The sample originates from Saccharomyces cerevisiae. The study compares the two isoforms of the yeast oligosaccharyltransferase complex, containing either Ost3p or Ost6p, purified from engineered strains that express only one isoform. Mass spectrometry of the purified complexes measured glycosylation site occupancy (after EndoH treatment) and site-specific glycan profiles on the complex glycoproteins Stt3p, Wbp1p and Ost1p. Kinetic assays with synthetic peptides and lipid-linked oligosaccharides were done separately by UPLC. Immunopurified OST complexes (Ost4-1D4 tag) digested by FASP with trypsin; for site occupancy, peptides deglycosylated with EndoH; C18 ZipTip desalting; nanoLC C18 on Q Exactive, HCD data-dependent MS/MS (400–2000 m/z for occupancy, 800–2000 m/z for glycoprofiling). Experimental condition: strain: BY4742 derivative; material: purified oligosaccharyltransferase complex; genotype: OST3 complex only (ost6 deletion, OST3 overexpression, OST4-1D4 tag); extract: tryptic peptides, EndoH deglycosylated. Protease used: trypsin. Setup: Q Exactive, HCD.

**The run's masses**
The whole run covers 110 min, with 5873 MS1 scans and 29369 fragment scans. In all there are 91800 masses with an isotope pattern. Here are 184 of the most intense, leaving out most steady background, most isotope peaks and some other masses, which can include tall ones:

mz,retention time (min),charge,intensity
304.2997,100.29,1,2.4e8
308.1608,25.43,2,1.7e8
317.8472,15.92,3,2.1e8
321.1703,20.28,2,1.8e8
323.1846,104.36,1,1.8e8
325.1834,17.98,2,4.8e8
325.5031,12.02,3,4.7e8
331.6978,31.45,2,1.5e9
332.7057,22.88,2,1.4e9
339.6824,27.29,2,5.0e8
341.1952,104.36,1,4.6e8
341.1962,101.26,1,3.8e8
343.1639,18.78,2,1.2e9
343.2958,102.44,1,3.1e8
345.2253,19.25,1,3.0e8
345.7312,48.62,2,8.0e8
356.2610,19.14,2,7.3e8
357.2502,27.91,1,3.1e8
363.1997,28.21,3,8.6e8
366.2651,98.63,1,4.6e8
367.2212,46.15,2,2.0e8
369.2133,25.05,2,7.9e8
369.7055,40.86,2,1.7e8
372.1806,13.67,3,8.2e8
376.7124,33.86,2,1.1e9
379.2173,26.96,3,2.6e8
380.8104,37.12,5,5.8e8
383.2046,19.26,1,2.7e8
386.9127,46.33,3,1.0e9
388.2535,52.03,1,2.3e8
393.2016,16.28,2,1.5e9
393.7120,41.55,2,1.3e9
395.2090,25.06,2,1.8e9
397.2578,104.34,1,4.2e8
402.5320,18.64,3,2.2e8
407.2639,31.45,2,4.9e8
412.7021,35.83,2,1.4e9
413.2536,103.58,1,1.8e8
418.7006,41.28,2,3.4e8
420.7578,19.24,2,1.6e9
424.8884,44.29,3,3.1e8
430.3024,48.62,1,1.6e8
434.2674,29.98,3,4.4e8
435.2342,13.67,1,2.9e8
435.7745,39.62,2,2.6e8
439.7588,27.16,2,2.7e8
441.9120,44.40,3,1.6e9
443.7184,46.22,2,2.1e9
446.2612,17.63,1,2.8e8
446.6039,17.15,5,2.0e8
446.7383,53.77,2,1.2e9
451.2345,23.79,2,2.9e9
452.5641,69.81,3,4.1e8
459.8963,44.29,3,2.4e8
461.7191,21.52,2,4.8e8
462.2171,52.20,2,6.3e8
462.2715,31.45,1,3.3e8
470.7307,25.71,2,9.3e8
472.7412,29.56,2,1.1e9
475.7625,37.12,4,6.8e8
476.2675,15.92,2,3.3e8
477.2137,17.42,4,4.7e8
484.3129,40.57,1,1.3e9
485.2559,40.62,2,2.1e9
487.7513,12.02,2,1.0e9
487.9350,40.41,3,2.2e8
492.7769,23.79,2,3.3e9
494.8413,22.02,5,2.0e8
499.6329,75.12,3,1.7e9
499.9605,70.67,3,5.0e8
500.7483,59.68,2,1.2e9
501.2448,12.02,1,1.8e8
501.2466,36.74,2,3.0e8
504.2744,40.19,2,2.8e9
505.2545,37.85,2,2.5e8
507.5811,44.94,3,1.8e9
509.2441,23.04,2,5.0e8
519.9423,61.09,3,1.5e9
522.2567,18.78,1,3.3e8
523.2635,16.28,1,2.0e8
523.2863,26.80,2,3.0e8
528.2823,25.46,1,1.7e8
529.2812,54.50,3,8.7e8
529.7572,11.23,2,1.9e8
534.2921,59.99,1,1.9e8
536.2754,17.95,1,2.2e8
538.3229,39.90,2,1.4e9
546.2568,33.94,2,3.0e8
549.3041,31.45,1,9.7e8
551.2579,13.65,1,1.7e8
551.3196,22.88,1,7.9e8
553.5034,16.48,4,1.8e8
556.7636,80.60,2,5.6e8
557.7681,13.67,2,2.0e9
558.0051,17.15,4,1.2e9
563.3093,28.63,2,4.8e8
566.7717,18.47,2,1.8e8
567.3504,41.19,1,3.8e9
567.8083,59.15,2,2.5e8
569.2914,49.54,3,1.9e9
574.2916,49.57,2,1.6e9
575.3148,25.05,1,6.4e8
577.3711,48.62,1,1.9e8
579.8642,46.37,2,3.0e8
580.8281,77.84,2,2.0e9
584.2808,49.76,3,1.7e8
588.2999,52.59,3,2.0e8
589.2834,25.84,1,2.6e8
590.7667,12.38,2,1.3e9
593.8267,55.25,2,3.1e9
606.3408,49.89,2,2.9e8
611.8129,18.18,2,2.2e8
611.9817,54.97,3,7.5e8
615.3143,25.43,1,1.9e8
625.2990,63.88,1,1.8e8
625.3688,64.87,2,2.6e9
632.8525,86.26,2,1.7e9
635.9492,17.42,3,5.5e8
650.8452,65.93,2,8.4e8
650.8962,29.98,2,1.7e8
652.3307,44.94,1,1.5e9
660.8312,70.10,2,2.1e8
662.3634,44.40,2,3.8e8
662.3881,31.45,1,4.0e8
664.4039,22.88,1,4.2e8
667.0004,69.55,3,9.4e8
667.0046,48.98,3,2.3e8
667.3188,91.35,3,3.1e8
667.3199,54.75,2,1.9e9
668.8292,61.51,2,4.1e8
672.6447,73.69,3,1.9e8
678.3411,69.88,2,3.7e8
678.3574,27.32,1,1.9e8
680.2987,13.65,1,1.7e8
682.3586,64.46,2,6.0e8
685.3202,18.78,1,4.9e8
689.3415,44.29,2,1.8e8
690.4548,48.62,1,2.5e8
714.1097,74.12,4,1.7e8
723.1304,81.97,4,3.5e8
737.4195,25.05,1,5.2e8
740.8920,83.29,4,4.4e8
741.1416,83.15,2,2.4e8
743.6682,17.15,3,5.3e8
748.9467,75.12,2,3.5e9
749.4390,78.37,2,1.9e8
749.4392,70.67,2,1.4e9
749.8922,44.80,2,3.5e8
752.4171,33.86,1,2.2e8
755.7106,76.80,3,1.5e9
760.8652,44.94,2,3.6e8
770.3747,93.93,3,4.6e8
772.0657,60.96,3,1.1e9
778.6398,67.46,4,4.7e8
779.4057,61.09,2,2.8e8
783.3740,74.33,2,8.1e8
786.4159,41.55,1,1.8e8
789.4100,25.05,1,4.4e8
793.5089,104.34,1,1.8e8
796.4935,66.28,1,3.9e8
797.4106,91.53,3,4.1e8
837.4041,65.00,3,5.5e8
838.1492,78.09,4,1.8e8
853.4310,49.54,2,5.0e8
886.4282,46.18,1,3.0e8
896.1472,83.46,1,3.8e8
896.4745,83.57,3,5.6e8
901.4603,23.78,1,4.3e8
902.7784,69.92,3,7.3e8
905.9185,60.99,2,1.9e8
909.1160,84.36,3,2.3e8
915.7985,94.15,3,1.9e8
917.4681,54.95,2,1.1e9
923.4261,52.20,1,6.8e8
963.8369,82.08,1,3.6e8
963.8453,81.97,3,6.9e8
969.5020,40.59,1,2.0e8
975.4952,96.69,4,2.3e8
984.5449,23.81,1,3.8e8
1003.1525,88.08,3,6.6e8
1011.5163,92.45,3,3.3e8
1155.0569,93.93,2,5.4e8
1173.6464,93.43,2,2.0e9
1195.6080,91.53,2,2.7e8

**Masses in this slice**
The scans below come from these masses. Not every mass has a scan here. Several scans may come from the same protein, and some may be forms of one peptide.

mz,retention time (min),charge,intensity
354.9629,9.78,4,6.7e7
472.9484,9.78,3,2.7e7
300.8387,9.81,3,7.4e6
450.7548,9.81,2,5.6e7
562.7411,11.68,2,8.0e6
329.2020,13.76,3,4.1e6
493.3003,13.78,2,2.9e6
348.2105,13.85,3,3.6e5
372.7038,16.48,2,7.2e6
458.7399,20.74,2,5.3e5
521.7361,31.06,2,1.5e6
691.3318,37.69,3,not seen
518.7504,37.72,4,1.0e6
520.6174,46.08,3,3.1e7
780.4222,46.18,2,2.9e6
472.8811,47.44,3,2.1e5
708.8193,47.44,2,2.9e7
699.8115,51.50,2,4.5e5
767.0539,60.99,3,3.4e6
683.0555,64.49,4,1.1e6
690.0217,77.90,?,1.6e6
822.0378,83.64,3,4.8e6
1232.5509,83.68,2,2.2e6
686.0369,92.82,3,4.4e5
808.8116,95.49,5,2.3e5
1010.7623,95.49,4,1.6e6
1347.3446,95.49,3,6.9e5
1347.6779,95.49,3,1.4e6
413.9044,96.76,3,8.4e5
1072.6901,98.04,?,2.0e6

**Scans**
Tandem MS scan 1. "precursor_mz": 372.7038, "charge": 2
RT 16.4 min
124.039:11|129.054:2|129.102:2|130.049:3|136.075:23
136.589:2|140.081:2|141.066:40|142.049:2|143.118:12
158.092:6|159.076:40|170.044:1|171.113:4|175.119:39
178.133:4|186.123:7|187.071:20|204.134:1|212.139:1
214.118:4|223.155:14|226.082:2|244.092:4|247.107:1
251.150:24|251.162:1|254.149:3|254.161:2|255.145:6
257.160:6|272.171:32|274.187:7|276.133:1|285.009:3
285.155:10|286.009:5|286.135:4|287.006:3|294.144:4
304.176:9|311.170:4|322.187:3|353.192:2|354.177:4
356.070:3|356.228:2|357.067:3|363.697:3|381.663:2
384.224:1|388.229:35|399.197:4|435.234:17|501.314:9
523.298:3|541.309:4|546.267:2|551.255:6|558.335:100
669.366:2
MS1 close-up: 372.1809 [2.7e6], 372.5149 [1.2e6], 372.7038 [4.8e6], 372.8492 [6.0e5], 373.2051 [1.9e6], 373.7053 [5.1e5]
Ranked matches:
#1 GEGINVR - confident, 99%
From: Nucleoporin NUP116/NSP116 (NUP116, Q02630) (or a close relative)
Assignments: 143.118 int. GI-CO, 158.092 y1-NH3, 159.076 a2, 171.113 int. GI, 175.119 y1, 186.123 int. NV-CO, 187.071 b2, 214.118 int. NV, 226.082 b3-H2O, 244.092 b3, 251.162 y4(2+), 257.160 y2-NH3, 274.187 y2, 285.155 int. GIN, 363.697 precursor-H2O(2+), 384.224 int. GINV, 388.229 y3, 501.314 y4, 541.309 y5-NH3, 558.335 y5, 669.366 y6-H2O

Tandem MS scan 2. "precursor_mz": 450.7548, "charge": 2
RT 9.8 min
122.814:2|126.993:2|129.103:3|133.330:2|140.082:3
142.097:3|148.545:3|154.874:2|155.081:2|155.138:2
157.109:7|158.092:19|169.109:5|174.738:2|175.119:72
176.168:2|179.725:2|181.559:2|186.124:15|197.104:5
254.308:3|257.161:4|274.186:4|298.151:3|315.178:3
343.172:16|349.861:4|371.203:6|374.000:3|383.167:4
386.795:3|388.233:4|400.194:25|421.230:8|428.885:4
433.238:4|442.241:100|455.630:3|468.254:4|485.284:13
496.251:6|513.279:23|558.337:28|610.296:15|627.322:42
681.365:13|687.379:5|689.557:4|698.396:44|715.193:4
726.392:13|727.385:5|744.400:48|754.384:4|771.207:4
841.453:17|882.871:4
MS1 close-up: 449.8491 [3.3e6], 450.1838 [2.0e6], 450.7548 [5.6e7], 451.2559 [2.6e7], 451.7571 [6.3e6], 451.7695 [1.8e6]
Against scan 1, this peptide measures about 156.10 Da heavier. The peaks in common include scan 1's y1, y2, y3 and y5. Moved by the same mass: that scan's b2 to 343.172 (b3 here), b3 to 400.194 (b4 here).
Ranked matches:
#1 RGEGINVR - confident, 99%
From: Nucleoporin NUP116/NSP116 (NUP116, Q02630)
Assignments: 157.109 y1-H2O, 158.092 y1-NH3, 175.119 y1, 197.104 b2-NH3, 257.161 y2-NH3, 274.186 y2, 315.178 a3, 343.172 b3, 371.203 y3-NH3, 383.167 b4-NH3, 388.233 y3, 400.194 b4, 442.241 precursor-NH3(2+), 485.284 a5, 496.251 b5-NH3, 513.279 b5, 558.337 y5, 610.296 b6-NH3, 627.322 b6, 687.379 y6, 698.396 a7, 726.392 b7, 744.400 y7

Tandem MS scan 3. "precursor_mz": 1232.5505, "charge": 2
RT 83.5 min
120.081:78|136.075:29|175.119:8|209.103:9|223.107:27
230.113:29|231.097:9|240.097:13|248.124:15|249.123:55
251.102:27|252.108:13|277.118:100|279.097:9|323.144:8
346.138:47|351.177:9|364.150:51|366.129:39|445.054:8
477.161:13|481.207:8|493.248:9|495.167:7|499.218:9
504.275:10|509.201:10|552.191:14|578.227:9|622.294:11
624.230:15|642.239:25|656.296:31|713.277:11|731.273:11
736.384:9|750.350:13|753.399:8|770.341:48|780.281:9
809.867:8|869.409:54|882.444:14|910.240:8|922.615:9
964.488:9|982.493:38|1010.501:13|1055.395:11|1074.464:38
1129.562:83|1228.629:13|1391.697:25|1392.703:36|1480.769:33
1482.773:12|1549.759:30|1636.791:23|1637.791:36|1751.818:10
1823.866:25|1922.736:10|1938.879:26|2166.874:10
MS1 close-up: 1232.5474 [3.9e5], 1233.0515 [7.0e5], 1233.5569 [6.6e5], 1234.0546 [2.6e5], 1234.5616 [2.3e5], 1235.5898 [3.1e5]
Ranked matches:
#1 FESYDADSGTYVFIVNHAAEQT - confident, 99%
From: Nucleoporin NUP116/NSP116 (NUP116, Q02630)
Assignments: 120.081 imm(F), 136.075 imm(Y), 209.103 int. HA, 223.107 int. SY-CO, 230.113 y2-H2O, 231.097 y2-NH3, 248.124 y2, 249.123 a2, 251.102 int. SY, 252.108 int. NH, 277.118 b2, 279.097 int. YD, 323.144 int. NHA, 346.138 b3-H2O, 351.177 int. VNH, 364.150 b3, 366.129 int. SYD, 495.167 int. ESYD, 509.201 b4-H2O, 624.230 b5-H2O, 642.239 b5, 656.296 y6, 713.277 b6, 770.341 y7, 869.409 y8, 964.488 y9-H2O, 982.493 y9, 1055.395 b10-H2O, 1129.562 y10, 1228.629 y11, 1391.697 y12, 1392.703 y12 13C, 1549.759 y14, 1636.791 y15, 1637.791 y15 13C, 1751.818 y16

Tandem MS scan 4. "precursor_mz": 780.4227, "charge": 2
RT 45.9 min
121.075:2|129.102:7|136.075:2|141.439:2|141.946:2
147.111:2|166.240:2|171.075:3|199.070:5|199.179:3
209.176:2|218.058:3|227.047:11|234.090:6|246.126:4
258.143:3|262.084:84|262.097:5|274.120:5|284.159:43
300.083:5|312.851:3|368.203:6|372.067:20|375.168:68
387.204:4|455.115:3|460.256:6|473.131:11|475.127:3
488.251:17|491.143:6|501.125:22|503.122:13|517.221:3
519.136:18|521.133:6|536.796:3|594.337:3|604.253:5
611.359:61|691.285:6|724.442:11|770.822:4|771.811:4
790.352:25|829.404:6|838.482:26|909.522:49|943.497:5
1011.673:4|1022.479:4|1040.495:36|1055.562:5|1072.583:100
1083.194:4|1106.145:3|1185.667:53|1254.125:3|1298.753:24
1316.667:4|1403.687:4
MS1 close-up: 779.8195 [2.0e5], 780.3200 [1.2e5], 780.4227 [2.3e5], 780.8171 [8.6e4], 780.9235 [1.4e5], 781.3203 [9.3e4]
Ranked matches:
#1 TC[Carbamidomethyl]IIYANLPNRPK - confident, 99%
From: Nucleoporin NUP116/NSP116 (NUP116, Q02630)
Assignments: 129.102 y1-H2O, 136.075 imm(Y), 147.111 y1, 234.090 a2, 246.126 int. C[Carbamidomethyl]I-CO, 262.084 b2, 274.120 int. C[Carbamidomethyl]I, 368.203 int. PNR, 375.168 b3, 387.204 int. C[Carbamidomethyl]II, 460.256 a4, 488.251 b4, 536.796 y9(2+), 594.337 y5-NH3, 611.359 y5, 724.442 y6, 838.482 y7, 909.522 y8, 1055.562 y9-NH3, 1072.583 y9, 1185.667 y10, 1298.753 y11, 1316.667 b11

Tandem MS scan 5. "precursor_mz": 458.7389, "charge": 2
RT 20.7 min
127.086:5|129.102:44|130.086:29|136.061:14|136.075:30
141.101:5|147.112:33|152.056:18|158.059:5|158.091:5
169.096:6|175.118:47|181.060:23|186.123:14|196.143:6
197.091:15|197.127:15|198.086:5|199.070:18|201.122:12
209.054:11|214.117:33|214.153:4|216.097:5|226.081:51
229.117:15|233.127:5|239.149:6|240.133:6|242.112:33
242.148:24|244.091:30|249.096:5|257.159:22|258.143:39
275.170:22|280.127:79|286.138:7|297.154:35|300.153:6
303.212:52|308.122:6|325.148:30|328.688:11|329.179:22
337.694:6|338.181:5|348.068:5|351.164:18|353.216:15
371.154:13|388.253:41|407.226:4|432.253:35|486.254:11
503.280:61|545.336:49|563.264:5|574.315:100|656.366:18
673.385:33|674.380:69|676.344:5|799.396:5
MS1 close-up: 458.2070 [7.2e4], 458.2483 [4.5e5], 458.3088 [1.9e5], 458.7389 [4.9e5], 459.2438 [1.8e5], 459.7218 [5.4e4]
Ranked matches:
#1 ENVADLQK - confident, 99%
From: Nucleoporin NUP116/NSP116 (NUP116, Q02630)
Assignments: 129.102 y1-H2O, 130.086 y1-NH3, 147.112 y1, 216.097 a2, 226.081 b2-H2O, 244.091 b2, 257.159 y2-H2O, 258.143 y2-NH3, 275.170 y2, 286.138 int. VAD, 300.153 int. ADL, 325.148 b3-H2O, 388.253 y3, 486.254 y4-NH3, 503.280 y4, 574.315 y5, 673.385 y6

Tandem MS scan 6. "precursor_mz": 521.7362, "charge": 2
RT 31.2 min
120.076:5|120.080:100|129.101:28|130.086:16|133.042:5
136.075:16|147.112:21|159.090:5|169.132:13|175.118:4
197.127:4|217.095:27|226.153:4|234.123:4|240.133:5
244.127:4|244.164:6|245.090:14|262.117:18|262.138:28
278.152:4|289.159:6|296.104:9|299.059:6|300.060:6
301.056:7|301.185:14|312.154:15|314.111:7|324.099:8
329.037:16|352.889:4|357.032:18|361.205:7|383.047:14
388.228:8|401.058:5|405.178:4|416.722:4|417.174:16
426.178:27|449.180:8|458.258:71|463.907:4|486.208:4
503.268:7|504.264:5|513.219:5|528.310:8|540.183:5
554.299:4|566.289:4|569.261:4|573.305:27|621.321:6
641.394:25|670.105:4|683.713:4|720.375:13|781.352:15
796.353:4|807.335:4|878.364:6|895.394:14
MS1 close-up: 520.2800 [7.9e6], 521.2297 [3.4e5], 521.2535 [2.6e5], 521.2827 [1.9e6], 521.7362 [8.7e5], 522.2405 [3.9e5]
Ranked matches:
#1 FNC[Carbamidomethyl]YPVDK - confident, 99%
From: Nucleoporin NUP116/NSP116 (NUP116, Q02630)
Assignments: 120.080 imm(F), 129.101 y1-H2O, 130.086 y1-NH3, 133.042 imm(C(cam)), 136.075 imm(Y), 147.112 y1, 169.132 int. PV-CO, 197.127 int. PV, 234.123 a2, 244.127 y2-H2O, 245.090 b2-NH3, 262.117 b2, 262.138 y2, 296.104 int. C[Carbamidomethyl]Y-CO, 312.154 int. PVD, 324.099 int. C[Carbamidomethyl]Y, 361.205 y3, 458.258 y4, 513.219 precursor-NH3(2+), 621.321 y5, 781.352 y6, 878.364 y7-NH3, 895.394 y7

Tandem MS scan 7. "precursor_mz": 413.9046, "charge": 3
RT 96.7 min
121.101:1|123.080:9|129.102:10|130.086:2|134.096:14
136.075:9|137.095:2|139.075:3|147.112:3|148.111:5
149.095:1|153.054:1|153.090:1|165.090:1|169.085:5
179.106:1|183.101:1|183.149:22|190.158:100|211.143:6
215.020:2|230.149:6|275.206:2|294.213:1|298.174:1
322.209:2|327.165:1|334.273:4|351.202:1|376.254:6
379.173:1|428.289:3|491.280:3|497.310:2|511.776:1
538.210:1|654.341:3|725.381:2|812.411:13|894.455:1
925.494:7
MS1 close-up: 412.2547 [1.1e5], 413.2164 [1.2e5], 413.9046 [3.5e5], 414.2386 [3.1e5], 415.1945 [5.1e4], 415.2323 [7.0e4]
Ranked matches: unknown

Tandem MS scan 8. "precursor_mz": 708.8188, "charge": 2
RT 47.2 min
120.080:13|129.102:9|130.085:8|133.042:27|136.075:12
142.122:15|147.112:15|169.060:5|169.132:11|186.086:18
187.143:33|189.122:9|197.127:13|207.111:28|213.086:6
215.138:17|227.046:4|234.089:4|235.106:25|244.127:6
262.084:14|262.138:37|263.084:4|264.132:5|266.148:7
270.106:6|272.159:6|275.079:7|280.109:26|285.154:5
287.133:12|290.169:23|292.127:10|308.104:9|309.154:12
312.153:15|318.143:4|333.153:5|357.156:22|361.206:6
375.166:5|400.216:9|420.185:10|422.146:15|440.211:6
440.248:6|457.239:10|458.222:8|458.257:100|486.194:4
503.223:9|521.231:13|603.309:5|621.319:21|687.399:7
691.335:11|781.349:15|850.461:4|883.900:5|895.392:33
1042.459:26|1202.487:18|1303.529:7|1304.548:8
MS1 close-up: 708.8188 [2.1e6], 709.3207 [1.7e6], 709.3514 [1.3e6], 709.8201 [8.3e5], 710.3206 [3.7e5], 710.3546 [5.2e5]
Relative to scan 6, this peptide measures about 374.17 Da heavier. Shared peaks include scan 6's y1, y2, y3, y4, y5, y6 and y7.
Ranked matches:
#1 ITC[Carbamidomethyl]FNC[Carbamidomethyl]YPVDK - confident, 99%
From: Nucleoporin NUP116/NSP116 (NUP116, Q02630)
Assignments: 120.080 imm(F), 129.102 y1-H2O, 130.085 y1-NH3, 133.042 imm(C(cam)), 136.075 imm(Y), 147.112 y1, 187.143 a2, 197.127 b2-H2O, 215.138 b2, 234.089 int. TC[Carbamidomethyl]-CO, 244.127 y2-H2O, 262.084 int. TC[Carbamidomethyl], 262.138 y2, 275.079 int. NC[Carbamidomethyl], 280.109 int. C[Carbamidomethyl]F-CO, 308.104 int. C[Carbamidomethyl]F, 312.153 int. PVD, 357.156 b3-H2O, 361.206 y3, 375.166 b3, 422.146 int. C[Carbamidomethyl]FN, 440.248 y4-H2O, 458.257 y4, 603.309 y5-H2O, 621.319 y5, 781.349 y6, 895.392 y7, 1042.459 y8, 1202.487 y9, 1303.529 y10

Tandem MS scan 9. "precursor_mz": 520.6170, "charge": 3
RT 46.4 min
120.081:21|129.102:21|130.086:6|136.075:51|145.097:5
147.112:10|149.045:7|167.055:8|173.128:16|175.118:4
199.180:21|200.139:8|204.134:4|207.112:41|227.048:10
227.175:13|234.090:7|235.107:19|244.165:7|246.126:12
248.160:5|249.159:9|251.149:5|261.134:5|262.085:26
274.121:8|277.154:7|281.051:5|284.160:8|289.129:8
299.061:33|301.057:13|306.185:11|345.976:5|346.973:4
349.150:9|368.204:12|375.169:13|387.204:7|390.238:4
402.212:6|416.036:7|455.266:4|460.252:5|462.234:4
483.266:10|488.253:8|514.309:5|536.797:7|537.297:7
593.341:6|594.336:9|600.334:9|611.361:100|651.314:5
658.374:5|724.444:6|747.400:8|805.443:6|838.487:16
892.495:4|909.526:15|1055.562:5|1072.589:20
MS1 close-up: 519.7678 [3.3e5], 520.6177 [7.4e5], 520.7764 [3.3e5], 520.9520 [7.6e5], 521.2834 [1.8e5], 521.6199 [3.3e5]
The same neutral mass as scan 4, in a different charge state. Recurring here: that scan's b4, y1, y5, y6, y7, y8, y9 and y9(2+).
Ranked matches:
#1 TC[Carbamidomethyl]IIYANLPNRPK - confident, 99%
From: Nucleoporin NUP116/NSP116 (NUP116, Q02630)
Assignments: 129.102 y1-H2O, 130.086 y1-NH3, 136.075 imm(Y), 147.112 y1, 199.180 int. II-CO, 207.112 int. YA-CO, 227.175 int. II, 234.090 a2, 235.107 int. YA, 244.165 y2, 246.126 int. C[Carbamidomethyl]I-CO, 249.159 int. IY-CO, 262.085 b2, 274.121 int. C[Carbamidomethyl]I, 277.154 int. IY, 306.185 y5(2+), 349.150 int. YAN, 368.204 int. PNR, 375.169 b3, 387.204 int. C[Carbamidomethyl]II, 390.238 int. IIY, 455.266 y8(2+), 462.234 int. IYAN, 488.253 b4, 514.309 y4, 536.797 y9(2+), 537.297 y9(2+) 13C, 593.341 y10(2+), 594.336 y5-NH3, 611.361 y5, 651.314 b5, 724.444 y6, 838.487 y7, 892.495 y8-NH3, 909.526 y8, 1055.562 y9-NH3, 1072.589 y9

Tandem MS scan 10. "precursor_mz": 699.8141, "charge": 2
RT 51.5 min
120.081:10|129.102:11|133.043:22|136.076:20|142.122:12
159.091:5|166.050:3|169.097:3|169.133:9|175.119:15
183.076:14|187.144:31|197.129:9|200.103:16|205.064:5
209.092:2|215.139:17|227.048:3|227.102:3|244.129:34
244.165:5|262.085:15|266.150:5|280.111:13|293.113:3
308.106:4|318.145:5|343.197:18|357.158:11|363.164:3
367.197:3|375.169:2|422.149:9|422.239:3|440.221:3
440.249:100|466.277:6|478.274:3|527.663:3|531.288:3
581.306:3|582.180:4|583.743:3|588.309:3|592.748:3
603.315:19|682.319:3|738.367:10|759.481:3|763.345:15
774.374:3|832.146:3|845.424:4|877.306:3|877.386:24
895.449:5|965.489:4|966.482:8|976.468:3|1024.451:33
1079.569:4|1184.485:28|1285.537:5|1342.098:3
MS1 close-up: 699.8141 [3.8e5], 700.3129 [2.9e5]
Compared with scan 8, this peptide measures about 18.01 Da lighter. Shared peaks include scan 8's b2 and b3. Shifted by that mass: that scan's y2 to 244.129, y3 to 343.197, y4 to 440.249, y5 to 603.315, y6 to 763.345.
Ranked matches:
#1 ITC[Carbamidomethyl]FNC[Carbamidomethyl]YPVD[Dehydrated]K - probable, 90%
From: Nucleoporin NUP116/NSP116 (NUP116, Q02630)
Assignments: 120.081 imm(F), 129.102 y1-H2O, 133.043 imm(C(cam)), 136.076 imm(Y), 187.144 a2, 197.129 b2-H2O, 215.139 b2, 227.102 y2-NH3, 244.129 y2, 262.085 int. TC[Carbamidomethyl], 280.111 int. C[Carbamidomethyl]F-CO, 308.106 int. C[Carbamidomethyl]F, 343.197 y3, 357.158 b3-H2O, 375.169 b3, 422.149 int. C[Carbamidomethyl]FN, 422.239 y4-H2O, 440.249 y4, 582.180 int. C[Carbamidomethyl]FNC[Carbamidomethyl], 583.743 y9-H2O(2+), 592.748 y9(2+), 603.315 y5, 763.345 y6, 877.386 y7, 1024.451 y8, 1184.485 y9, 1285.537 y10

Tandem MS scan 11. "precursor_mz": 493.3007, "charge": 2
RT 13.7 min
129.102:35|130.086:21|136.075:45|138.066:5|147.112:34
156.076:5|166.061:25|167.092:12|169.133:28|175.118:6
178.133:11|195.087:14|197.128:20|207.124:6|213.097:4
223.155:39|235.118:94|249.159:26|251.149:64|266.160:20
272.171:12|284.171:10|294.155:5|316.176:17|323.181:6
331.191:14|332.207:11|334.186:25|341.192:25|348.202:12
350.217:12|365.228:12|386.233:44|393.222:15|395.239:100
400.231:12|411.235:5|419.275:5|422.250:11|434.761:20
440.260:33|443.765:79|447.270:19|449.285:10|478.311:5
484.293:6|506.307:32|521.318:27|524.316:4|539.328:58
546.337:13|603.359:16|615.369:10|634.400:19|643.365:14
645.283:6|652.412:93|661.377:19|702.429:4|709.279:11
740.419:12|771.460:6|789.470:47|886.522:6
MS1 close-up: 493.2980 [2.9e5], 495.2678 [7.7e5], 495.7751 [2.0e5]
Ranked matches:
#1 VPHLVVGHK - confident, 99%
From: Nucleoporin NUP116/NSP116 (NUP116, Q02630)
Assignments: 129.102 y1-H2O, 130.086 y1-NH3, 147.112 y1, 167.092 int. GH-CO, 169.133 a2, 195.087 int. GH, 197.128 b2, 207.124 int. PH-CO, 223.155 int. HL-CO, 235.118 int. PH, 251.149 int. HL, 266.160 y2-H2O, 284.171 y2, 294.155 int. VGH, 316.176 b3-H2O, 323.181 y3-H2O, 334.186 b3, 341.192 y3, 348.202 int. PHL, 350.217 int. HLV, 393.222 int. VVGH, 395.239 y7(2+), 419.275 a4, 422.250 y4-H2O, 440.260 y4, 443.765 y8(2+), 447.270 b4, 449.285 int. HLVV, 484.293 precursor-H2O(2+), 539.328 y5, 546.337 b5, 603.359 int. PHLVVG, 652.412 y6, 702.429 b7, 789.470 y7, 886.522 y8

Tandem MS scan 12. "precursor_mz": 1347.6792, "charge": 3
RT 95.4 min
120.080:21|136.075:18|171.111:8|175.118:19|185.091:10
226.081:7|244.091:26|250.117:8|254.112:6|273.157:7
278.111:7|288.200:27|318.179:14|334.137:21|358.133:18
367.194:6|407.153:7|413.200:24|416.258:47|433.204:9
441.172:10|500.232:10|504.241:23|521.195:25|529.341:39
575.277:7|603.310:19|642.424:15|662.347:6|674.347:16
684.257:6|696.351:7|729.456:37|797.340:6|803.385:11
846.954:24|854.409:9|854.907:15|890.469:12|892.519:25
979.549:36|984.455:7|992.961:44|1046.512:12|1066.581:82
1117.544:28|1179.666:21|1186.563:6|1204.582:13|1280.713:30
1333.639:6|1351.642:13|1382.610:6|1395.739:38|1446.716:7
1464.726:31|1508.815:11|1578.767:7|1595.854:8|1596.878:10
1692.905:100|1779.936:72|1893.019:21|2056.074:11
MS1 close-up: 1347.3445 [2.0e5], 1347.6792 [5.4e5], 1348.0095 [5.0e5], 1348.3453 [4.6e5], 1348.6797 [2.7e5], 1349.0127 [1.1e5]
Ranked matches:
#1 AVFADVAEKDASFINENYYISPSLDTLSSYSLLQLR selected as M+1 - confident, 98%
From: Nucleoporin NUP116/NSP116 (NUP116, Q02630)
Assignments: 120.080 imm(F), 136.075 imm(Y), 171.111 b2, 175.118 y1, 185.091 int. SP, 226.081 int. NE-H2O, 244.091 int. NE, 250.117 int. NY-CO, 278.111 int. NY, 288.200 y2, 318.179 b3, 334.137 int. FAD, 358.133 int. NEN, 407.153 int. ENY, 413.200 int. PSLD, 416.258 y3, 433.204 int. VFAD, 441.172 int. NYY, 504.241 b5, 521.195 int. NENY, 529.341 y4, 603.310 b6, 642.424 y5, 674.347 b7, 729.456 y6, 803.385 b8, 846.954 y15(2+), 854.409 b16(2+), 854.907 b16(2+) 13C, 890.469 y16(2+), 892.519 y7, 979.549 y8, 984.455 b18-NH3(2+), 992.961 b18(2+), 1046.512 b10, 1066.581 y9, 1117.544 b11, 1179.666 y10, 1186.563 b12-H2O, 1204.582 b12, 1280.713 y11, 1333.639 b13-H2O, 1351.642 b13, 1395.739 y12, 1446.716 b14-H2O, 1464.726 b14, 1508.815 y13, 1578.767 b15, 1595.854 y14, 1692.905 y15, 1779.936 y16, 1893.019 y17, 2056.074 y18

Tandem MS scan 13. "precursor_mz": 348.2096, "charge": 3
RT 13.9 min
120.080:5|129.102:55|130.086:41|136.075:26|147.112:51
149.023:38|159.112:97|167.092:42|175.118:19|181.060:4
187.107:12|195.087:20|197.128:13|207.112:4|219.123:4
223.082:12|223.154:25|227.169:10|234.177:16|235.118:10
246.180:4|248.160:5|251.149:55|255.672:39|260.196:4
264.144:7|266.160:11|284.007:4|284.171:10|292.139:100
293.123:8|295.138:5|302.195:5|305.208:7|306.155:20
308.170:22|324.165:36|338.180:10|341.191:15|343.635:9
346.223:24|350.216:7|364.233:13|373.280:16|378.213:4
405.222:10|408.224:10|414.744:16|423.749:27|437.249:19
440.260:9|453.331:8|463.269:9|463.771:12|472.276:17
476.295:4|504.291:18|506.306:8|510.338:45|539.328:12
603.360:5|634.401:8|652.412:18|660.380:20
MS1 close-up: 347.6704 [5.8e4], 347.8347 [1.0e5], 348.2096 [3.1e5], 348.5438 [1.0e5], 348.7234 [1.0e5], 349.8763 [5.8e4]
Against scan 11, the neutral mass is about 57.02 Da heavier. Shared peaks include that scan's b2, y1, y2, y3, y4, y5 and y6. Shifted by that mass, divided by the ion's charge: scan 11's b4 to 504.291, b5 to 603.360, y7(2+) to 423.749, y8(2+) to 472.276.
Ranked matches:
#1 VPH[Carbamidomethyl]LVVGHK - probable, 90%
From: Nucleoporin NUP116/NSP116 (NUP116, Q02630)
Assignments: 129.102 y1-H2O, 130.086 y1-NH3, 147.112 y1, 197.128 b2, 266.160 y2-H2O, 284.171 y2, 324.165 y3-NH3, 341.191 y3, 405.222 int. PH[Carbamidomethyl]L, 423.749 y7(2+), 440.260 y4, 472.276 y8(2+), 476.295 a4, 504.291 b4, 506.306 int. H[Carbamidomethyl]LVV, 539.328 y5, 603.360 b5, 652.412 y6, 660.380 int. PH[Carbamidomethyl]LVVG

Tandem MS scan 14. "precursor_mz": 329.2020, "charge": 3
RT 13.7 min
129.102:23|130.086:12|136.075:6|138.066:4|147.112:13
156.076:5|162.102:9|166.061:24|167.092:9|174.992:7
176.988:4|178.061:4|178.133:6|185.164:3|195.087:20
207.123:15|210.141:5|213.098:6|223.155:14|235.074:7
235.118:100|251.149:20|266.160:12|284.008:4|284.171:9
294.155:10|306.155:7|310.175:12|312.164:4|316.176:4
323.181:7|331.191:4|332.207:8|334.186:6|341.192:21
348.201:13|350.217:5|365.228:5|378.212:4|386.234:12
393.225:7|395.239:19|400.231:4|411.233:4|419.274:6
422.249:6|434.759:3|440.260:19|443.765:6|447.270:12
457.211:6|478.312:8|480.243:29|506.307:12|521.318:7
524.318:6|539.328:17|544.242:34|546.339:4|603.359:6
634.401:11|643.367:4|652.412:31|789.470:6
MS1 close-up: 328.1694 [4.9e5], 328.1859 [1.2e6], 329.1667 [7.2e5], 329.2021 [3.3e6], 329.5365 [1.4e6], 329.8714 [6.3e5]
Same neutral mass as scan 11, in a different charge state and at about the same time. Recurring here: that scan's y2, y3, y4, y5, y6, y7, y7(2+) and y8(2+).
Ranked matches:
#1 VPHLVVGHK - confident, 99%
From: Nucleoporin NUP116/NSP116 (NUP116, Q02630)
Assignments: 129.102 y1-H2O, 130.086 y1-NH3, 147.112 y1, 266.160 y2-H2O, 284.171 y2, 294.155 int. VGH, 316.176 b3-H2O, 323.181 y3-H2O, 334.186 b3, 341.192 y3, 348.201 int. PHL, 350.217 int. HLV, 393.225 int. VVGH, 395.239 y7(2+), 419.274 a4, 422.249 y4-H2O, 440.260 y4, 443.765 y8(2+), 447.270 b4, 539.328 y5, 546.339 b5, 603.359 int. PHLVVG, 652.412 y6, 789.470 y7

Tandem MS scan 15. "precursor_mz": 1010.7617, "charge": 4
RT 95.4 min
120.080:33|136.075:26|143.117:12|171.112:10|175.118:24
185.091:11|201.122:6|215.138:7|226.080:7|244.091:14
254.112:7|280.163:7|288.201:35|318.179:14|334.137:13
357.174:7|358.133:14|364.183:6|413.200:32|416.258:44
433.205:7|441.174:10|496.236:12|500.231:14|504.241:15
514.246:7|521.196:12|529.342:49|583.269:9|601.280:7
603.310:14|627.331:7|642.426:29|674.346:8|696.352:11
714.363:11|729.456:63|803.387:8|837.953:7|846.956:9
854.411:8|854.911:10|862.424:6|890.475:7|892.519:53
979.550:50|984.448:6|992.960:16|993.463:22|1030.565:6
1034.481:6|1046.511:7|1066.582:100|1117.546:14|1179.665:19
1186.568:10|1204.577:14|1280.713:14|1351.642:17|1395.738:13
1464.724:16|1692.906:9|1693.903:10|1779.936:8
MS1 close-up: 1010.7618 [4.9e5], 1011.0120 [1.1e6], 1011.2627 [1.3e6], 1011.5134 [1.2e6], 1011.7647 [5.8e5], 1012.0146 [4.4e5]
Ranked matches:
#1 AVFADVAEKDASFINENYYISPSLDTLSSYSLLQLR - confident, 99%
From: Nucleoporin NUP116/NSP116 (NUP116, Q02630)
Assignments: 120.080 imm(F), 136.075 imm(Y), 143.117 a2, 171.112 b2, 175.118 y1, 185.091 int. SP, 201.122 int. IS, 215.138 int. TL, 226.080 int. NE-H2O, 244.091 int. NE, 288.201 y2, 318.179 b3, 334.137 int. FAD, 357.174 int. INE, 358.133 int. NEN, 364.183 int. YIS, 413.200 int. PSLD, 416.258 y3, 433.205 int. VFAD, 441.174 int. NYY, 504.241 b5, 514.246 int. PSLDT, 521.196 int. NENY, 529.342 y4, 603.310 b6, 627.331 int. PSLDTL, 642.426 y5, 674.346 b7, 729.456 y6, 803.387 b8, 837.953 y15-H2O(2+), 846.956 y15(2+), 854.411 b16(2+), 854.911 b16(2+) 13C, 890.475 y16(2+), 892.519 y7, 979.550 y8, 984.448 b18-NH3(2+), 992.960 b18(2+), 993.463 b18(2+) 13C, 1046.511 b10, 1066.582 y9, 1117.546 b11, 1179.665 y10, 1186.568 b12-H2O, 1204.577 b12, 1280.713 y11, 1351.642 b13, 1395.738 y12, 1464.724 b14, 1692.906 y15, 1693.903 y15 13C, 1779.936 y16

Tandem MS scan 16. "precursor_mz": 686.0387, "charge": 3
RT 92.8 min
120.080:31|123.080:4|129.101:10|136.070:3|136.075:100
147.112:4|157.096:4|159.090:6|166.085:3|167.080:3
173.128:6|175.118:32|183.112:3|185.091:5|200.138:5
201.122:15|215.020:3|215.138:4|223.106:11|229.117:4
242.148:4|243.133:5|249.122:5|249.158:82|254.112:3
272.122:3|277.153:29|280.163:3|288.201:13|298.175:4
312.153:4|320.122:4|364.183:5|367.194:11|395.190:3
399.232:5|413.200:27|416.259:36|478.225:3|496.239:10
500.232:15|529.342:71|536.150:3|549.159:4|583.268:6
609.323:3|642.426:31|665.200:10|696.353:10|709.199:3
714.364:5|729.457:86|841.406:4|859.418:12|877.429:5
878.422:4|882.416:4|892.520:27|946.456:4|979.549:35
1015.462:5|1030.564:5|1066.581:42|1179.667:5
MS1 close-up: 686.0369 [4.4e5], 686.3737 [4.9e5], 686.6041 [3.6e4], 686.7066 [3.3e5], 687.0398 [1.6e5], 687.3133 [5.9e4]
Against scan 15, this peptide measures about 1983.92 Da lighter. Shared peaks include scan 15's y3, y4, y5, y6, y7, y8, y9 and y10.
Ranked matches:
#1 YISPSLDTLSSYSLLQLR - confident, 99%
From: Nucleoporin NUP116/NSP116 (NUP116, Q02630)
Assignments: 136.075 imm(Y), 157.096 int. SP-CO, 167.080 int. SP-H2O, 173.128 int. IS-CO, 175.118 y1, 183.112 int. IS-H2O, 185.091 int. SP, 201.122 int. IS, 215.138 int. TL, 229.117 int. LD, 242.148 int. LQ, 249.158 a2, 254.112 int. SPS-H2O, 272.122 int. SPS, 277.153 b2, 280.163 int. ISP-H2O, 288.201 y2, 298.175 int. ISP, 364.183 b3, 399.232 y3-NH3, 413.200 int. PSLD, 416.259 y3, 529.342 y4, 642.426 y5, 729.457 y6, 859.418 b8-H2O, 877.429 b8, 892.520 y7, 979.549 y8, 1066.581 y9, 1179.667 y10

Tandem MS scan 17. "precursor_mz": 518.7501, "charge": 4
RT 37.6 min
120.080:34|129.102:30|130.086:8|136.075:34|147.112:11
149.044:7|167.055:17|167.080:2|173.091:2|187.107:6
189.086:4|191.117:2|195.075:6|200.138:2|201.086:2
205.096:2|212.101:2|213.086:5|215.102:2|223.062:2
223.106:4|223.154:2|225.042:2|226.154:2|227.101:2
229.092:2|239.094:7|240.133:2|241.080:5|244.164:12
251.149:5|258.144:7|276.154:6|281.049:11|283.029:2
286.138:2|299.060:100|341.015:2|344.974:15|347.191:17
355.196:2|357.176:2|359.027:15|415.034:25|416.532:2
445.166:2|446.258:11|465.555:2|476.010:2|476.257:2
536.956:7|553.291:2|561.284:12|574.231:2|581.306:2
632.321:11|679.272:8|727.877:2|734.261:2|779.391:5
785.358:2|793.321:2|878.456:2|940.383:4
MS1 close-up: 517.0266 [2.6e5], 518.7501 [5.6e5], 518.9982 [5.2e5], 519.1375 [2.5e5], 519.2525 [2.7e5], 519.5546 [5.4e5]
Ranked matches:
#1 QEYSEDDKKAVFADVAEK - probable, 90%
From: Nucleoporin NUP116/NSP116 (NUP116, Q02630)
Assignments: 120.080 imm(F), 129.102 y1-H2O, 130.086 y1-NH3, 136.075 imm(Y), 147.112 y1, 241.080 b2-NH3, 258.144 y2-H2O, 276.154 y2, 286.138 int. ADV, 347.191 y3, 357.176 int. ADVA, 446.258 y4, 561.284 y5, 632.321 y6, 734.261 b6-H2O, 779.391 y7, 878.456 y8

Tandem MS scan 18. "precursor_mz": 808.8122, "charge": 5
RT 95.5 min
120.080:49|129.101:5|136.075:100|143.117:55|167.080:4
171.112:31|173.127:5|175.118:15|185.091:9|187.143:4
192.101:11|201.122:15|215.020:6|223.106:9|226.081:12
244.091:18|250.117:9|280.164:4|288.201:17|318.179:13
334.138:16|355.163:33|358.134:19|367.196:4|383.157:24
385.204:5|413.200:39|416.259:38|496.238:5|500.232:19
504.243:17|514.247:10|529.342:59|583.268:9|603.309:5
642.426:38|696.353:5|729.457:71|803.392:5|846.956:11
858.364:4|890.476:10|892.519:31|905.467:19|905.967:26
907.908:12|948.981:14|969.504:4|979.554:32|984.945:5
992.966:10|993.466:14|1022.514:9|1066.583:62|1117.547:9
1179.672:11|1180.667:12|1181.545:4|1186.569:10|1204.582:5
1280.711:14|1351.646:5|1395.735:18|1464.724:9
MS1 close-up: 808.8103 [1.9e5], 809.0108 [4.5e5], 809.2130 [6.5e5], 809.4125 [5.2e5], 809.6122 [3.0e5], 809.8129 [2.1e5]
The same neutral mass as scan 15, at another charge and at about the same time. The peaks in common include that scan's y7, y8, y9, y10, y11, y12, y15(2+) and y16(2+).
Ranked matches:
#1 AVFADVAEKDASFINENYYISPSLDTLSSYSLLQLR - confident, 99%
From: Nucleoporin NUP116/NSP116 (NUP116, Q02630)
Assignments: 120.080 imm(F), 136.075 imm(Y), 143.117 a2, 167.080 int. SP-H2O, 171.112 b2, 173.127 int. IS-CO, 175.118 y1, 185.091 int. SP, 201.122 int. IS, 226.081 int. NE-H2O, 244.091 int. NE, 288.201 y2, 318.179 b3, 334.138 int. FAD, 358.134 int. NEN, 385.204 int. ISPS, 413.200 int. PSLD, 416.259 y3, 504.243 b5, 514.247 int. PSLDT, 529.342 y4, 603.309 b6, 642.426 y5, 729.457 y6, 803.392 b8, 846.956 y15(2+), 890.476 y16(2+), 892.519 y7, 979.554 y8, 992.966 b18(2+), 993.466 b18(2+) 13C, 1066.583 y9, 1117.547 b11, 1179.672 y10, 1180.667 y10 13C, 1186.569 b12-H2O, 1204.582 b12, 1280.711 y11, 1351.646 b13, 1395.735 y12, 1464.724 b14

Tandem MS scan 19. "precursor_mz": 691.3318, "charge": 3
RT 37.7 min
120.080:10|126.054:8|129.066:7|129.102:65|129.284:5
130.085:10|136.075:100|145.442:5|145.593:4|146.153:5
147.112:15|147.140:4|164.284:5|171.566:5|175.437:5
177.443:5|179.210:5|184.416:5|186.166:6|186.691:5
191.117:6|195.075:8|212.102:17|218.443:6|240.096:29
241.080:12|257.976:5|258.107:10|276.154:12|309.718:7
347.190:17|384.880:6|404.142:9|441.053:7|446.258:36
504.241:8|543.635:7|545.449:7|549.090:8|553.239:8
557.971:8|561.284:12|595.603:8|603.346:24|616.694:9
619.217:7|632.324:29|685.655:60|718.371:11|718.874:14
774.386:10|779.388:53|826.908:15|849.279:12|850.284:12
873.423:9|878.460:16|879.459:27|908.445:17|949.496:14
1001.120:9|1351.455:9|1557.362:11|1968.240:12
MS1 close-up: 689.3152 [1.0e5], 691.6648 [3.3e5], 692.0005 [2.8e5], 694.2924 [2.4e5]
Same neutral mass as scan 17, in a different charge state and at about the same time. Recurring here: scan 17's y1, y2, y3, y4, y5, y6, y7 and y8.
Ranked matches:
#1 QEYSEDDKKAVFADVAEK - confident, 99%
From: Nucleoporin NUP116/NSP116 (NUP116, Q02630)
Assignments: 120.080 imm(F), 129.102 y1-H2O, 130.085 y1-NH3, 136.075 imm(Y), 147.112 y1, 240.096 b2-H2O, 241.080 b2-NH3, 258.107 b2, 276.154 y2, 347.190 y3, 404.142 b3-NH3, 446.258 y4, 553.239 b9-H2O(2+), 561.284 y5, 603.346 y11(2+), 632.324 y6, 685.655 precursor-NH3(3+), 718.371 y13(2+), 718.874 y13(2+) 13C, 774.386 y14-NH3(2+), 779.388 y7, 849.279 b7-H2O, 850.284 b7-H2O 13C, 878.460 y8, 949.496 y9

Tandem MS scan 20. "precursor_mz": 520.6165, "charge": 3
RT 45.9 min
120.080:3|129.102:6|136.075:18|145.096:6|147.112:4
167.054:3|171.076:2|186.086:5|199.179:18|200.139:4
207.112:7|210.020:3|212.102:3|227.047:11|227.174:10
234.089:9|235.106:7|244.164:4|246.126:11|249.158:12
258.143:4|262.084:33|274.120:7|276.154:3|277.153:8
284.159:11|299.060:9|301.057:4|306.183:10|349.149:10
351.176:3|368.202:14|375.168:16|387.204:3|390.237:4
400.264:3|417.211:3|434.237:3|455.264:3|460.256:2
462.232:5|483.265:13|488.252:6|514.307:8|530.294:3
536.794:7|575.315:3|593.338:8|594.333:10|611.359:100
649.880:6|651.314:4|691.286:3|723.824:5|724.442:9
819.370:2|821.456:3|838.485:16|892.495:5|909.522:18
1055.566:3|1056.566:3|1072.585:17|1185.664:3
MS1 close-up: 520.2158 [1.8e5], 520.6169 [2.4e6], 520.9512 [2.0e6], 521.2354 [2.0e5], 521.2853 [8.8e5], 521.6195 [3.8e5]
The same precursor as scan 9. Recurring here: scan 9's y5(2+), y6, y7, y8, y8(2+), y9, y9(2+) and y10(2+).
Ranked matches:
#1 TC[Carbamidomethyl]IIYANLPNRPK - confident, 99%
From: Nucleoporin NUP116/NSP116 (NUP116, Q02630)
Assignments: 129.102 y1-H2O, 136.075 imm(Y), 147.112 y1, 186.086 int. AN, 199.179 int. II-CO, 207.112 int. YA-CO, 212.102 int. PN, 227.174 int. II, 234.089 a2, 235.106 int. YA, 244.164 y2, 246.126 int. C[Carbamidomethyl]I-CO, 249.158 int. IY-CO, 262.084 b2, 274.120 int. C[Carbamidomethyl]I, 277.153 int. IY, 306.183 y5(2+), 349.149 int. YAN, 368.202 int. PNR, 375.168 b3, 387.204 int. C[Carbamidomethyl]II, 390.237 int. IIY, 400.264 y3, 455.264 y8(2+), 460.256 a4, 462.232 int. IYAN, 488.252 b4, 514.307 y4, 536.794 y9(2+), 593.338 y10(2+), 594.333 y5-NH3, 611.359 y5, 649.880 y11(2+), 651.314 b5, 724.442 y6, 819.370 b7-NH3, 821.456 y7-NH3, 838.485 y7, 892.495 y8-NH3, 909.522 y8, 1055.566 y9-NH3, 1056.566 y9-NH3 13C, 1072.585 y9, 1185.664 y10

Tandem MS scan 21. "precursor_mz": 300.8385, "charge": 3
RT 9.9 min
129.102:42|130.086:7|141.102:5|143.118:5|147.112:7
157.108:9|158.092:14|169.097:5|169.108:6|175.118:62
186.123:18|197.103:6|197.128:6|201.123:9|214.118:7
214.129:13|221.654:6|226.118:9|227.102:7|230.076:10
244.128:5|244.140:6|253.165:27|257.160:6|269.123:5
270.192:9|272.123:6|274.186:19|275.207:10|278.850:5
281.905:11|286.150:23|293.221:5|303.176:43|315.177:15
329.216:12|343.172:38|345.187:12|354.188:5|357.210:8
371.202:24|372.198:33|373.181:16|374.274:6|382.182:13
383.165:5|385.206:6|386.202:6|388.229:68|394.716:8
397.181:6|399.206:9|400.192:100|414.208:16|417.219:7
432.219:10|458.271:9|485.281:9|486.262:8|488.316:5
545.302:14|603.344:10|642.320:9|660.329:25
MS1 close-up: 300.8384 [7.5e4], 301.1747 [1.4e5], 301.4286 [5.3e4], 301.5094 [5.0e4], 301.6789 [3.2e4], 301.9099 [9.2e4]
Same neutral mass as scan 2, at another charge and at about the same time. Shared peaks include scan 2's b3, b4, y1, y2 and y3.
Ranked matches:
#1 RGEGINVR - confident, 99%
From: Nucleoporin NUP116/NSP116 (NUP116, Q02630)
Assignments: 157.108 y1-H2O, 158.092 y1-NH3, 175.118 y1, 186.123 int. NV-CO, 197.103 b2-NH3, 214.118 int. NV, 214.129 b2, 257.160 y2-NH3, 274.186 y2, 315.177 a3, 343.172 b3, 371.202 y3-NH3, 372.198 a4, 382.182 b4-H2O, 383.165 b4-NH3, 388.229 y3, 400.192 b4

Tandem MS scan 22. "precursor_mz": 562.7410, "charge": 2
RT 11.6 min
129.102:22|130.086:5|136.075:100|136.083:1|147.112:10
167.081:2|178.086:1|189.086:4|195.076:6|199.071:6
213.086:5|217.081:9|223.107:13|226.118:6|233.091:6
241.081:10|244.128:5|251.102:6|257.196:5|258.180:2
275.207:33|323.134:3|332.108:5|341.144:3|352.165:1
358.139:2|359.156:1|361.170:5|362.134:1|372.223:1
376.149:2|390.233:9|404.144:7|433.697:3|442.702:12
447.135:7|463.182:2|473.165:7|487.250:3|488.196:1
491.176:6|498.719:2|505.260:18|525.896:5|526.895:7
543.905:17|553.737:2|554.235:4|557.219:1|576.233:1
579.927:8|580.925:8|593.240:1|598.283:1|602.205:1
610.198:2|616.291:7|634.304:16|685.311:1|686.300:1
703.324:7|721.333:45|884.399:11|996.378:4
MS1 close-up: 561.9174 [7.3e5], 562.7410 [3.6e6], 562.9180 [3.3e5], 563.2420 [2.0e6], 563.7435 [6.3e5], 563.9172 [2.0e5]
Ranked matches:
#1 [Gln->pyro-Glu]-QEYSEDDKK - confident, 99%
From: Nucleoporin NUP116/NSP116 (NUP116, Q02630)
Assignments: 129.102 y1-H2O, 130.086 y1-NH3, 136.075 imm(Y), 147.112 y1, 189.086 int. SE-CO, 199.071 int. SE-H2O, 213.086 a2, 217.081 int. SE, 223.107 int. YS-CO, 233.091 int. YS-H2O, 241.081 b2, 244.128 y4-H2O(2+), 251.102 int. YS, 257.196 y2-H2O, 258.180 y2-NH3, 275.207 y2, 332.108 int. SED, 352.165 y6-H2O(2+), 359.156 int. DDK, 361.170 y6(2+), 372.223 y3-H2O, 376.149 a3, 390.233 y3, 404.144 b3, 433.697 y7-H2O(2+), 442.702 y7(2+), 447.135 int. SEDD, 463.182 a4, 473.165 b4-H2O, 487.250 y4-H2O, 488.196 int. EDDK, 491.176 b4, 505.260 y4, 553.737 precursor-H2O(2+), 602.205 b5-H2O, 616.291 y5-H2O, 634.304 y5, 703.324 y6-H2O, 721.333 y6, 884.399 y7

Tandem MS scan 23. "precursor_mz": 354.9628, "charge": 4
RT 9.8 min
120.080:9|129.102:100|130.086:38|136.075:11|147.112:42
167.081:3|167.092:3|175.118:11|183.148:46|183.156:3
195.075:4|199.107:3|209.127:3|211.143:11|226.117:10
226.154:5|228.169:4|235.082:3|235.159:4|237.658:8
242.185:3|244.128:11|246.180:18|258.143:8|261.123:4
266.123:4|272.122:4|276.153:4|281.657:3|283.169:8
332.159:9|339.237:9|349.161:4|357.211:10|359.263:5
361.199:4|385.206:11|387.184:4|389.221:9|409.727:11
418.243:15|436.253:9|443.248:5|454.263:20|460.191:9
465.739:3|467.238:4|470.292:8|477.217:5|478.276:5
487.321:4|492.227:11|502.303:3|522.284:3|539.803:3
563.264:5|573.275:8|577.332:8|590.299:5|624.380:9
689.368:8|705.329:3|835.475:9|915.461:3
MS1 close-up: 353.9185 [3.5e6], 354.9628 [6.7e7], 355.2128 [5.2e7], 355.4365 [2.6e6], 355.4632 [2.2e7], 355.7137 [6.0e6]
Ranked matches:
#1 KPIKDPNHQLVK - probable, 95%
From: Nucleoporin NUP116/NSP116 (NUP116, Q02630)
Assignments: 129.102 y1-H2O, 130.086 y1-NH3, 147.112 y1, 209.127 b2-NH3, 226.154 b2, 228.169 y2-H2O, 246.180 y2, 283.169 b5-NH3(2+), 339.237 b3, 349.161 int. PNH, 357.211 int. IKD, 359.263 y3, 361.199 y6-NH3(2+), 409.727 y7-NH3(2+), 418.243 y7(2+), 454.263 int. PIKD, 467.238 y8-NH3(2+), 470.292 y4-NH3, 477.217 int. PNHQ, 478.276 int. HQLV, 487.321 y4, 539.803 y9(2+), 590.299 int. PNHQL, 624.380 y5, 689.368 int. PNHQLV, 835.475 y7

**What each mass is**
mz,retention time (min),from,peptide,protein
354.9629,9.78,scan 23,KPIKDPNHQLVK,NUP116
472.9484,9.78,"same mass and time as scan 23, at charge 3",KPIKDPNHQLVK,NUP116
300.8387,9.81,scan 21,RGEGINVR,NUP116
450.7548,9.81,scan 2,RGEGINVR,NUP116
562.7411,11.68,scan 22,[Gln->pyro-Glu]-QEYSEDDKK,NUP116
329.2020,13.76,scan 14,VPHLVVGHK,NUP116
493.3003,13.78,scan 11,VPHLVVGHK,NUP116
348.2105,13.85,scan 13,VPH[Carbamidomethyl]LVVGHK,NUP116
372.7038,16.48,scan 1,GEGINVR,NUP116 (or a close relative)
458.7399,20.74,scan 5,ENVADLQK,NUP116
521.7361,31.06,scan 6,FNC[Carbamidomethyl]YPVDK,NUP116
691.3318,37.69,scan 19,QEYSEDDKKAVFADVAEK,NUP116
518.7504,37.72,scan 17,QEYSEDDKKAVFADVAEK,NUP116
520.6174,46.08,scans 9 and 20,TC[Carbamidomethyl]IIYANLPNRPK,NUP116
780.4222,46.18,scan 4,TC[Carbamidomethyl]IIYANLPNRPK,NUP116
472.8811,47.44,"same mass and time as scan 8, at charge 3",ITC[Carbamidomethyl]FNC[Carbamidomethyl]YPVDK,NUP116
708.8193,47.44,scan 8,ITC[Carbamidomethyl]FNC[Carbamidomethyl]YPVDK,NUP116
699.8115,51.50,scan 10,ITC[Carbamidomethyl]FNC[Carbamidomethyl]YPVD[Dehydrated]K,NUP116
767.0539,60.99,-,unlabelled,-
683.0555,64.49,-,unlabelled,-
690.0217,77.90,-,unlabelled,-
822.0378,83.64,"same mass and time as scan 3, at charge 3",FESYDADSGTYVFIVNHAAEQT,NUP116
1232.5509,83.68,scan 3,FESYDADSGTYVFIVNHAAEQT,NUP116
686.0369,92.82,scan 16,YISPSLDTLSSYSLLQLR,NUP116
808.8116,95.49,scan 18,AVFADVAEKDASFINENYYISPSLDTLSSYSLLQLR,NUP116
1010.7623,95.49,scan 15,AVFADVAEKDASFINENYYISPSLDTLSSYSLLQLR,NUP116
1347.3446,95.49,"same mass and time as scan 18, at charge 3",AVFADVAEKDASFINENYYISPSLDTLSSYSLLQLR,NUP116
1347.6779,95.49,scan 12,AVFADVAEKDASFINENYYISPSLDTLSSYSLLQLR selected as M+1,NUP116
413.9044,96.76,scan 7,unlabelled,-
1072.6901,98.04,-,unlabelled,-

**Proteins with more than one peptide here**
- Scans 1, 2, 3, 4, 5, 6, 8, 9, 10, 11, 12, 13, 14, 15, 16, 17, 18, 19, 20, 21, 22 and 23: 13 peptides of Nucleoporin NUP116/NSP116 (NUP116, Q02630). These scans cover residues 936-988, 990-998, 1030-1050, 1053-1063, 1067-1078 and 1092-1113 of its 1113 residues. 1 of the peptides could also come from a close relative.